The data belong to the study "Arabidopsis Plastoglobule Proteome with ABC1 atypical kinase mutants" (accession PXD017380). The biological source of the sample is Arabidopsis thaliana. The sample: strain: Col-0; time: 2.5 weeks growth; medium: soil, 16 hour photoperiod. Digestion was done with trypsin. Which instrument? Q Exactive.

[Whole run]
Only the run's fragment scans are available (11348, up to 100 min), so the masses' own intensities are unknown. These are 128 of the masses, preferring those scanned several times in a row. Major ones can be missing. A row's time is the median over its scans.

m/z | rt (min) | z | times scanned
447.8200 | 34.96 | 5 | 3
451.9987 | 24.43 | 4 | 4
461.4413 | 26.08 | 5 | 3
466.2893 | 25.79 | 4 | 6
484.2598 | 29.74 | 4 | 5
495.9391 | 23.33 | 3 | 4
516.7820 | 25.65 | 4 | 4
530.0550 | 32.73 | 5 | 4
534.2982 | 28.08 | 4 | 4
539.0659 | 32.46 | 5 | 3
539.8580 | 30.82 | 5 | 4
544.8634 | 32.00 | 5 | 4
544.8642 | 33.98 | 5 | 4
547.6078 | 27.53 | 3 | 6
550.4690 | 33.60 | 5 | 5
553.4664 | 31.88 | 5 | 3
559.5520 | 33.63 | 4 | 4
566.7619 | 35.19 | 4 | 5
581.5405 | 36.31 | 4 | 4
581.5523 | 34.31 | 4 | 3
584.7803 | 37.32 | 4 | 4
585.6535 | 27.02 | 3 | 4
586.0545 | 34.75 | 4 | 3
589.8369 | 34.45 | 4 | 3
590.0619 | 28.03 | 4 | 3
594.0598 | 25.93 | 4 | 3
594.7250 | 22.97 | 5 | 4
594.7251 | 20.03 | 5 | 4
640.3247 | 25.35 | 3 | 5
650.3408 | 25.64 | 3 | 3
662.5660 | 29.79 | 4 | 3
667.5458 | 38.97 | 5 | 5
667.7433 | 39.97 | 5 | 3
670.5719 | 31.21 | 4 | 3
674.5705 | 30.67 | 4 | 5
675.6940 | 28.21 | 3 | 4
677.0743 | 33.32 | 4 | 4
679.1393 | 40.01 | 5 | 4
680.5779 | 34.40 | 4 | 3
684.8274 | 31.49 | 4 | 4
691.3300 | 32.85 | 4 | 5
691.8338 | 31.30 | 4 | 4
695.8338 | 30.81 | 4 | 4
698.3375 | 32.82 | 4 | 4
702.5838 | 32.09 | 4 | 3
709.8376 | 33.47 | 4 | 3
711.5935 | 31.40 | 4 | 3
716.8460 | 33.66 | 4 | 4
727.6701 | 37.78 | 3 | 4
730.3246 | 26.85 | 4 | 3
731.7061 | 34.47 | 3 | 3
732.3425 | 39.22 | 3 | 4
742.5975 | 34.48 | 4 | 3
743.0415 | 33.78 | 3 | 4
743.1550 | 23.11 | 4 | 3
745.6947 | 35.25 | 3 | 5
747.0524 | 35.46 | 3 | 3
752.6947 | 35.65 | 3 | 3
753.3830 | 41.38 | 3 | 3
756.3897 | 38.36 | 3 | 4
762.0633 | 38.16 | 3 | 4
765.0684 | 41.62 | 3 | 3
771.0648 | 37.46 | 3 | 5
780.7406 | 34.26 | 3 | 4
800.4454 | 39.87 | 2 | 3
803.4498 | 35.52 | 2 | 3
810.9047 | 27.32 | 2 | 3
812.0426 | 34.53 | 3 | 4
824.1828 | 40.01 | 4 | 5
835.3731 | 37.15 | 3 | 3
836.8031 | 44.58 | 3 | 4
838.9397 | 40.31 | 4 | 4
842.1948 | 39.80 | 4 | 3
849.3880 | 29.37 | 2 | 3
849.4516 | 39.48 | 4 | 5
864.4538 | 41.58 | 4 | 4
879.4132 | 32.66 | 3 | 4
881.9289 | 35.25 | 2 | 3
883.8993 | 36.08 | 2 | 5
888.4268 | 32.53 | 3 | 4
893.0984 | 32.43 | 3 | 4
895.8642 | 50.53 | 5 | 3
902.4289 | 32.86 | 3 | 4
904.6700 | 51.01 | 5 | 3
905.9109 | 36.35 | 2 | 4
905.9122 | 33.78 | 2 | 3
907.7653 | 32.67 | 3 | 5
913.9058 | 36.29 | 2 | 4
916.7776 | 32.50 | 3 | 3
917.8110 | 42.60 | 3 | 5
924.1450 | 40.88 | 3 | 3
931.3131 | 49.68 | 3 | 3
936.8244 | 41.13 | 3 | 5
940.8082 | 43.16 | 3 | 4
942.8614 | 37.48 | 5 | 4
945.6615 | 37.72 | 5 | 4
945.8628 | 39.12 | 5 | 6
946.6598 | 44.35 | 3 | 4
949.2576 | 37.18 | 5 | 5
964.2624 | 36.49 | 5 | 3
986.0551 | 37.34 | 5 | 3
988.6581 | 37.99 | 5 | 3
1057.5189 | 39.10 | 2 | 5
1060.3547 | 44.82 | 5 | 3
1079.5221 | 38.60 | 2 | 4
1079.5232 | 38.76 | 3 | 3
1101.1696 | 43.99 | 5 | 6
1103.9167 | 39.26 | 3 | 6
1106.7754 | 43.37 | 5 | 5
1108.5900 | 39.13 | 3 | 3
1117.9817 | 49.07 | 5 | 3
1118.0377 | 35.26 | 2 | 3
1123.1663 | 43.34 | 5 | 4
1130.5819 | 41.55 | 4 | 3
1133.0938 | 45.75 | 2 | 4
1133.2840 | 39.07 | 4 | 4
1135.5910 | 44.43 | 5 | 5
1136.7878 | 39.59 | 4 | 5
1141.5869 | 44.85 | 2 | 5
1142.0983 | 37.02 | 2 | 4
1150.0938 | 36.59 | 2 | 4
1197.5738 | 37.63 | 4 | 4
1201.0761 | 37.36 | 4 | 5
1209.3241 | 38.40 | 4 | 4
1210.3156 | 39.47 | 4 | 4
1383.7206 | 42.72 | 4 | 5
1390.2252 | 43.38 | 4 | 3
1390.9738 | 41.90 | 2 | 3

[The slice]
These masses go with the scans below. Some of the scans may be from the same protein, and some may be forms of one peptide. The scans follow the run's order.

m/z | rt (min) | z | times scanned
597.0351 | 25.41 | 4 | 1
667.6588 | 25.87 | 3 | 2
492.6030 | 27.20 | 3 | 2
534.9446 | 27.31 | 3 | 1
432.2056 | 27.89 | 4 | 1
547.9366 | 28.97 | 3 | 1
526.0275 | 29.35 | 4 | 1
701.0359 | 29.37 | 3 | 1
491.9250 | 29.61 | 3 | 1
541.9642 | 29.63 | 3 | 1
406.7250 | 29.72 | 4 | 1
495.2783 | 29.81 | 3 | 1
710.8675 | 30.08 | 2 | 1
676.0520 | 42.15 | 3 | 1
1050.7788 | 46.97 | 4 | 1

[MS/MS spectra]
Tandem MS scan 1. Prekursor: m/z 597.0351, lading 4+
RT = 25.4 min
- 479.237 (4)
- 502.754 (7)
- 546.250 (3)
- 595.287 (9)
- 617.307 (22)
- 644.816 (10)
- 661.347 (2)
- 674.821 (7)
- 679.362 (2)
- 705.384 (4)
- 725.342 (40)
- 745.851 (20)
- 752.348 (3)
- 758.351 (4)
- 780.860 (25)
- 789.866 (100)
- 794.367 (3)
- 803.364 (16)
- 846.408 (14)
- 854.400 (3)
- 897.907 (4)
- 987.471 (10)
Ranked matches:
* IGGHGGLSTDSDVVHRESESMSK, probability 90%
From: Endoplasmin homolog (HSP90-7, Q9STX5)
Fragment matches: {"745.851": "y13²⁺", "803.364": "y14²⁺", "644.816": "y11²⁺", "595.287": "y10²⁺", "479.237": "b6", "661.347": "b8-H2O"}

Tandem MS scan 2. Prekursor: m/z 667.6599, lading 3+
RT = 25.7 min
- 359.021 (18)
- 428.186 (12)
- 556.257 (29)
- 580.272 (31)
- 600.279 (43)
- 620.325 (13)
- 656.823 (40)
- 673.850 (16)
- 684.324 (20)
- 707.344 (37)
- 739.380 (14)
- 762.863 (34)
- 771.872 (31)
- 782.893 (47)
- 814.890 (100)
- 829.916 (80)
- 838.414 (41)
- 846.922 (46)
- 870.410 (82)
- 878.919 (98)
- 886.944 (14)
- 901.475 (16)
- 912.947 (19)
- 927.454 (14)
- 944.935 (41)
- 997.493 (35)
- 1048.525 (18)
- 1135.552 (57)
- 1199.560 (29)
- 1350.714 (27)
Ranked matches:
* IMQSQTLSDANKQAYM(+15.99)R, probability 99%
From: Endoplasmin homolog (HSP90-7, Q9STX5)
Fragment matches: {"814.890": "y14²⁺", "878.919": "y15²⁺", "870.410": "y15-NH3²⁺", "1135.552": "y10-CH4SO", "782.893": "y14-CH4SO²⁺", "846.922": "y15-CH4SO²⁺", "600.279": "y10²⁺", "656.823": "y11²⁺", "707.344": "y12²⁺", "997.493": "y8", "762.863": "y13-NH3²⁺", "556.257": "y4", "1199.560": "y10", "684.324": "y5", "1048.525": "y9-CH4SO"}

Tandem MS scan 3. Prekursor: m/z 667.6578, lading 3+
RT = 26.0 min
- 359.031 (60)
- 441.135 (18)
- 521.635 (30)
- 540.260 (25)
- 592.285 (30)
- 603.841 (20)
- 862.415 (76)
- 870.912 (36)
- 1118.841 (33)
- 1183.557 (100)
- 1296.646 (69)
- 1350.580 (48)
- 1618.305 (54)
Ranked matches:
* IM(+15.99)QSQTLSDANKQAYMR, probability 90%
From: Endoplasmin homolog (HSP90-7, Q9STX5)
Fragment matches: {"1183.557": "y10", "862.415": "y15-NH3²⁺", "1296.646": "y11", "870.912": "y15²⁺", "592.285": "y10²⁺", "540.260": "y4"}

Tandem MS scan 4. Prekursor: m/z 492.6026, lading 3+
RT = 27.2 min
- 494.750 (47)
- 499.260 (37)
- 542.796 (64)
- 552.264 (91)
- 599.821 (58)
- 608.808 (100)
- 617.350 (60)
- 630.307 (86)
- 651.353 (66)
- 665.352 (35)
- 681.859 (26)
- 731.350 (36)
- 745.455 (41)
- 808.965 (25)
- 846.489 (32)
Ranked matches:
* DRGIGMTKEDLIK, probability 99%
From: Endoplasmin homolog (HSP90-7, Q9STX5)
Fragment matches: {"608.808": "b11²⁺", "552.264": "b10²⁺", "630.307": "b6", "617.350": "y5", "494.750": "b9²⁺", "745.455": "y6", "499.260": "b5", "731.350": "b7", "665.352": "b12²⁺", "846.489": "y7"}

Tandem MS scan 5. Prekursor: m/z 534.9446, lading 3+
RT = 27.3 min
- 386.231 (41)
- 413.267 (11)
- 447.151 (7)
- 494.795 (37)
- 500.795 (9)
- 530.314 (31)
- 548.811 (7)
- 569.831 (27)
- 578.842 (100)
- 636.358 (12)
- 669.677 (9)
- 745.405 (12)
Ranked matches:
* (-17.03)-QGYDPAYGARPLRR, probability 90%
From: Chaperone protein ClpD, chloroplastic (CLPD, P42762)
Fragment matches: {"578.842": "y10²⁺", "494.795": "y8²⁺", "530.314": "y9²⁺", "636.358": "y11²⁺", "413.267": "y7²⁺", "447.151": "b4"}

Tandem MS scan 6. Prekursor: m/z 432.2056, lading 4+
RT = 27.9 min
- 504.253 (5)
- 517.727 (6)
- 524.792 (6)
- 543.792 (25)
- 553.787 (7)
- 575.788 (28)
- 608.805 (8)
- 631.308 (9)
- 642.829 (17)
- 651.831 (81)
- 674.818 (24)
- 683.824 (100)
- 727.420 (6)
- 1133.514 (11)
Ranked matches:
* LDMSEYMERHTVSK, probability 60%
From: Chaperone protein ClpD, chloroplastic (CLPD, P42762), if the peptide is right
Fragment matches: {"683.824": "y11²⁺", "575.788": "y9²⁺", "674.818": "y11-H2O²⁺", "631.308": "y10-H2O²⁺", "727.420": "y6"}

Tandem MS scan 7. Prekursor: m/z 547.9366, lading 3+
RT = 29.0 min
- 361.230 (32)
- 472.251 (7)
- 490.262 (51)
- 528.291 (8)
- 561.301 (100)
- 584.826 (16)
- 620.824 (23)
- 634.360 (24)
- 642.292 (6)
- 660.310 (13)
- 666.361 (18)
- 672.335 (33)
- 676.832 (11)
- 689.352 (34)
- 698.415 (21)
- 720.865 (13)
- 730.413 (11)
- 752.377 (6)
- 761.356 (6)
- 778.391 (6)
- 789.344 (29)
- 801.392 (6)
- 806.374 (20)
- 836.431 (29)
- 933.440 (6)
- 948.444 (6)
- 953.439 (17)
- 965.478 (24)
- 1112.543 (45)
Ranked matches:
* SNAEKFEFQAEVSR, probability 99%
From: Endoplasmin homolog (HSP90-7, Q9STX5)
Fragment matches: {"561.301": "y5", "490.262": "y4", "1112.543": "y9", "689.352": "y6", "672.335": "y6-NH3", "836.431": "y7", "789.344": "b7-NH3", "965.478": "y8", "620.824": "y10²⁺", "806.374": "b7", "953.439": "b8", "660.310": "b6-NH3", "720.865": "y12²⁺", "676.832": "y11-NH3²⁺", "472.251": "y4-H2O", "948.444": "y8-NH3"}

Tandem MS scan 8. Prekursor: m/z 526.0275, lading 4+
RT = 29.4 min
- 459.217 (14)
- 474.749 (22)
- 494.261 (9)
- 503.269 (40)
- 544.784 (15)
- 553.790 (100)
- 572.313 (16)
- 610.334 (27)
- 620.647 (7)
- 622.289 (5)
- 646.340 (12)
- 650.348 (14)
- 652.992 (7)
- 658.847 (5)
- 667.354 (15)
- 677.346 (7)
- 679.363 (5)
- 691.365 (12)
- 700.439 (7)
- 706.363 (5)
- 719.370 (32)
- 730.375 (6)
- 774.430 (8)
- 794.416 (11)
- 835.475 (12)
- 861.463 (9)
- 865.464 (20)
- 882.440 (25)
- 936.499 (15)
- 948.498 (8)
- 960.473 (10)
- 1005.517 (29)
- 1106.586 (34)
Ranked matches:
* SQKDIFYITGSSKEQLEK, probability 99%
From: Endoplasmin homolog (HSP90-7, Q9STX5)
Fragment matches: {"553.790": "y10²⁺", "503.269": "y9²⁺", "1106.586": "y10", "719.370": "b6", "1005.517": "y9", "610.334": "y11²⁺", "882.440": "b7", "474.749": "y8²⁺", "572.313": "b5", "544.784": "y10-H2O²⁺", "459.217": "b4", "646.340": "y5", "861.463": "y7", "494.261": "y9-H2O²⁺", "948.498": "y8", "774.430": "y6"}

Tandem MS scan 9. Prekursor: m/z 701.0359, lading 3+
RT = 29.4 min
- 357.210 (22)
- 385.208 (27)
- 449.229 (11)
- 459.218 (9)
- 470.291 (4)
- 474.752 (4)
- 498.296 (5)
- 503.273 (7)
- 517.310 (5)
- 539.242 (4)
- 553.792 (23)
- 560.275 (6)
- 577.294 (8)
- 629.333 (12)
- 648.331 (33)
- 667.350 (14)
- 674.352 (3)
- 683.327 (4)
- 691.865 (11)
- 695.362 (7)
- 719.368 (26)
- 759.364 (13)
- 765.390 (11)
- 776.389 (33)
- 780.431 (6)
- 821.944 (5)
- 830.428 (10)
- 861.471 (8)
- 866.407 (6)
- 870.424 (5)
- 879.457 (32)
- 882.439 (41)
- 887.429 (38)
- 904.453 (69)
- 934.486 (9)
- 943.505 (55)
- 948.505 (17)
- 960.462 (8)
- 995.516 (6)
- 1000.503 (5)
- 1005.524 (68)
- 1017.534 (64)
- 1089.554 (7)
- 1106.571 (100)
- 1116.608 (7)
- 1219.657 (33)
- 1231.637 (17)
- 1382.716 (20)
The same neutral mass as scan 8, in a different charge state and at about the same time. The peaks in common include that scan's b7, y7, y8, y8²⁺, y9, y9²⁺, y10 and y10²⁺.
Ranked matches:
* SQKDIFYITGSSKEQLEK, probability 99%
From: Endoplasmin homolog (HSP90-7, Q9STX5)
Fragment matches: {"1106.571": "y10", "904.453": "b16-H2O²⁺", "1005.524": "y9", "943.505": "y16²⁺", "882.439": "b7", "1219.657": "y11", "879.457": "y15²⁺", "719.368": "b6", "553.792": "y10²⁺", "1382.716": "y12", "948.505": "y8", "629.333": "y16³⁺", "691.865": "y12²⁺", "765.390": "y13²⁺", "459.218": "b4", "934.486": "y16-H2O²⁺", "861.471": "y7", "577.294": "b10²⁺", "695.362": "prec-NH3³⁺", "503.273": "y9²⁺", "1089.554": "y10-NH3", "995.516": "b8", "821.944": "y14²⁺", "474.752": "y8²⁺"}

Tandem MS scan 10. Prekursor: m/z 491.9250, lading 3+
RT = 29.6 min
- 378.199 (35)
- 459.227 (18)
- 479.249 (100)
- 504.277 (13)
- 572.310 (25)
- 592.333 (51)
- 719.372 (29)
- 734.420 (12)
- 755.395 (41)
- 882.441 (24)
Compared with scan 8, this peptide measures about 627.33 Da lighter. Shared peaks include scan 8's b4, b5, b6 and b7. Shifted by that mass: scan 8's y9 to 378.199 (y4 here), y10 to 479.249 (y5 here).
Ranked matches:
* SQKDIFYITGSSK, probability 99%
From: Endoplasmin homolog (HSP90-7, Q9STX5)
Fragment matches: {"479.249": "y5", "592.333": "y6", "755.395": "y7", "378.199": "y4", "719.372": "b6", "572.310": "b5", "882.441": "b7", "459.227": "b4"}

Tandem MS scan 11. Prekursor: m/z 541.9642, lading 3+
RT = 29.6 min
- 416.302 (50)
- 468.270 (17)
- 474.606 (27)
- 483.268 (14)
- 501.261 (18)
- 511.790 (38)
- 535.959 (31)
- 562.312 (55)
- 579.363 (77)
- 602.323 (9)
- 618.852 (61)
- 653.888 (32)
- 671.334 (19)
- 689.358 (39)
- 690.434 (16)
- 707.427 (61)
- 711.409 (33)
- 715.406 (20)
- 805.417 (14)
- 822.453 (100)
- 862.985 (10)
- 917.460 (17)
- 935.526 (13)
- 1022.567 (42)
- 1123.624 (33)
Ranked matches:
* SDGKLTSLDQYIKR, probability 99%
From: Endoplasmin homolog (HSP90-7, Q9STX5)
Fragment matches: {"822.453": "y6", "579.363": "y4", "707.427": "y5", "618.852": "y10²⁺", "562.312": "y9²⁺", "416.302": "y3", "1022.567": "y8", "689.358": "b7", "511.790": "y8²⁺", "711.409": "y12²⁺", "1123.624": "y9", "535.959": "prec-H2O³⁺", "671.334": "b7-H2O", "501.261": "b5", "917.460": "b9", "468.270": "y7²⁺", "805.417": "y6-NH3", "483.268": "b5-H2O", "935.526": "y7", "602.323": "b6"}

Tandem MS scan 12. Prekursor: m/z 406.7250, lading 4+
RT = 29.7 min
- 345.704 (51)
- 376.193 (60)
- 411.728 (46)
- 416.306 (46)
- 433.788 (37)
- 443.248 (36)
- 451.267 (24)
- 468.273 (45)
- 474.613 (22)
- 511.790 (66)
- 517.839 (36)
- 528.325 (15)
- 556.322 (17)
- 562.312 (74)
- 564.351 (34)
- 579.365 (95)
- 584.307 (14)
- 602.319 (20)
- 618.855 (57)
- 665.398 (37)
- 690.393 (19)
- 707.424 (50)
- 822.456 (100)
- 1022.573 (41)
The same neutral mass as scan 11, at another charge and at about the same time. The peaks in common include scan 11's y4, y5, y6, y7²⁺, y8, y8²⁺, y9²⁺ and y10²⁺.
Ranked matches:
* SDGKLTSLDQYIKR, probability 99%
From: Endoplasmin homolog (HSP90-7, Q9STX5)
Fragment matches: {"822.456": "y6", "579.365": "y4", "562.312": "y9²⁺", "511.790": "y8²⁺", "618.855": "y10²⁺", "345.704": "y5-NH3²⁺", "707.424": "y5", "411.728": "y6²⁺", "416.306": "y3", "468.273": "y7²⁺", "1022.573": "y8", "474.613": "y12³⁺", "602.319": "b6", "690.393": "y5-NH3", "584.307": "b6-H2O"}

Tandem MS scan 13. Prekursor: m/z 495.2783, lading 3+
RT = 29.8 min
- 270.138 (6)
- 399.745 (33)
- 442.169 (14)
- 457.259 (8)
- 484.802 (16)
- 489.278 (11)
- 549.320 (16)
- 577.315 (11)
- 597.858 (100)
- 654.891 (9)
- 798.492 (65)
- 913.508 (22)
Ranked matches:
* ASEGLIDPVIGREK, probability 60%
From: Chaperone protein ClpD, chloroplastic (CLPD, P42762), if the peptide is right
Fragment matches: {"399.745": "y7²⁺", "913.508": "y8", "489.278": "y4", "457.259": "y8²⁺"}

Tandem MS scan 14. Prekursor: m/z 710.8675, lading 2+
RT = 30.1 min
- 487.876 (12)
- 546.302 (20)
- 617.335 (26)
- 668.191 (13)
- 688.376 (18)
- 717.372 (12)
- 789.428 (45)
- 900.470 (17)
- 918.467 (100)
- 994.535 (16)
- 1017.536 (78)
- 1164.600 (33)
Ranked matches:
* ANAFVETAAGSVQR, probability 99%
From: Nuclear pore complex protein NUP214 (NUP214, F4I1T7)
Fragment matches: {"918.467": "y9", "1017.536": "y10", "789.428": "y8", "1164.600": "y11", "617.335": "y6", "546.302": "y5", "688.376": "y7"}

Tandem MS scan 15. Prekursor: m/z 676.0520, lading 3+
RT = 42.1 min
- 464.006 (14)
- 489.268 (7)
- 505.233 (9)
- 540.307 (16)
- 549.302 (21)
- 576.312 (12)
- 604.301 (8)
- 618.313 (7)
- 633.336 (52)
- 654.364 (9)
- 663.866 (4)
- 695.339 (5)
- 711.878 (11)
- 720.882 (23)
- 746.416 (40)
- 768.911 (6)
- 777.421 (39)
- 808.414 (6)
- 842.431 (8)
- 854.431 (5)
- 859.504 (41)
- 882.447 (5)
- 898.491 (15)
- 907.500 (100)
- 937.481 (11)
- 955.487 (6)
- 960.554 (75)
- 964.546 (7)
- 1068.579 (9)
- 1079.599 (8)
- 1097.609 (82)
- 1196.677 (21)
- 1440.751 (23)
Ranked matches:
* VILFIDEVHTLIGSGTVGR, probability 99%
From: Chaperone protein ClpD, chloroplastic (CLPD, P42762)
Fragment matches: {"907.500": "y17²⁺", "1097.609": "y11", "960.554": "y10", "633.336": "y7", "859.504": "y9", "746.416": "y8", "777.421": "y15²⁺", "1440.751": "y14", "720.882": "y14²⁺", "1196.677": "y12", "549.302": "y11²⁺", "540.307": "y11-H2O²⁺", "898.491": "y17-H2O²⁺", "576.312": "y6", "711.878": "y14-H2O²⁺", "505.233": "internal FIDE", "654.364": "y13-H2O²⁺", "1079.599": "y11-H2O", "842.431": "y16-NH3²⁺", "768.911": "y15-NH3²⁺"}

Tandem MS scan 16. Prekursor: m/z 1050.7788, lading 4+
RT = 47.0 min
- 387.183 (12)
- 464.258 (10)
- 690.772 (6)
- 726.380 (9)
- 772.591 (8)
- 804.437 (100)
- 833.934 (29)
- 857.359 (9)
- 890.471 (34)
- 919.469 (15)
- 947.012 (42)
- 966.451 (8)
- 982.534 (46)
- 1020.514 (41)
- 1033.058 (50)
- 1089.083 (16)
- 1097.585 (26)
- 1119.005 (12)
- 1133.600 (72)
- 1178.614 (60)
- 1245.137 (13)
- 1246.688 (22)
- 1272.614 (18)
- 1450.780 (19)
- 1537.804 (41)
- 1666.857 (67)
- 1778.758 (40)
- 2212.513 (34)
Ranked matches:
* IASDPEDESVKETAQLMYQTALIESGFILTDPKDFAAR, probability 45%
* IASDPEDESVKETAQLMYQTALIESGFLLTDPKDFAAR, probability 45%
From: Endoplasmin homolog (HSP90-7, Q9STX5)
Fragment matches for the leading candidate: {"804.437": "y7", "1133.600": "y10", "1666.857": "y15", "1178.614": "y21²⁺", "1033.058": "y19²⁺", "982.534": "y18²⁺", "947.012": "y17²⁺", "1537.804": "y14", "1020.514": "y9", "890.471": "y16²⁺", "833.934": "y15²⁺", "1246.688": "y11", "1450.780": "y13", "919.469": "y8", "1119.005": "b20²⁺", "387.183": "b4", "464.258": "y4", "857.359": "b8"}

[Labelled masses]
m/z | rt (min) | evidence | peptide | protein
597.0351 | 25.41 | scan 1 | IGGHGGLSTDSDVVHRESESMSK | HSP90-7
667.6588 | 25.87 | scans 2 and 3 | IMQSQTLSDANKQAYM(+15.99)R | HSP90-7
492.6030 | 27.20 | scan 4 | DRGIGMTKEDLIK | HSP90-7
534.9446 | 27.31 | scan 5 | (-17.03)-QGYDPAYGARPLRR | CLPD
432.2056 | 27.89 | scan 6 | LDMSEYMERHTVSK (uncertain) | CLPD, if the peptide is right
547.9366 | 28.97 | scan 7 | SNAEKFEFQAEVSR | HSP90-7
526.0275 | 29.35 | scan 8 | SQKDIFYITGSSKEQLEK | HSP90-7
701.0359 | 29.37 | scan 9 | SQKDIFYITGSSKEQLEK | HSP90-7
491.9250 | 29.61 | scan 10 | SQKDIFYITGSSK | HSP90-7
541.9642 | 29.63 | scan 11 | SDGKLTSLDQYIKR | HSP90-7
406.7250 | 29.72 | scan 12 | SDGKLTSLDQYIKR | HSP90-7
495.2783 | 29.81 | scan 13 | ASEGLIDPVIGREK (uncertain) | CLPD, if the peptide is right
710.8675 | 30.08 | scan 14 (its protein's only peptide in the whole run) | ANAFVETAAGSVQR | NUP214 (rests on one peptide)
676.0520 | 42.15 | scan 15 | VILFIDEVHTLIGSGTVGR | CLPD
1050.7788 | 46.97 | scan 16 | IASDPEDESVKETAQLMYQTALIESGFILTDPKDFAAR (I or L uncertain) | HSP90-7

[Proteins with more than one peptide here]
- Scans 1, 2, 3, 4, 7, 8, 9, 10, 11, 12 and 16: 8 peptides of Endoplasmin homolog (HSP90-7, Q9STX5). These scans cover residues 47-69, 74-87, 154-166, 547-560, 564-581, 687-703 and 724-761 of its 823 residues.
- Scans 5 and 15: 2 peptides of Chaperone protein ClpD, chloroplastic (CLPD, P42762). These scans cover residues 382-400 and 877-890 of its 945 residues. Scans 6 and 13 may belong here too.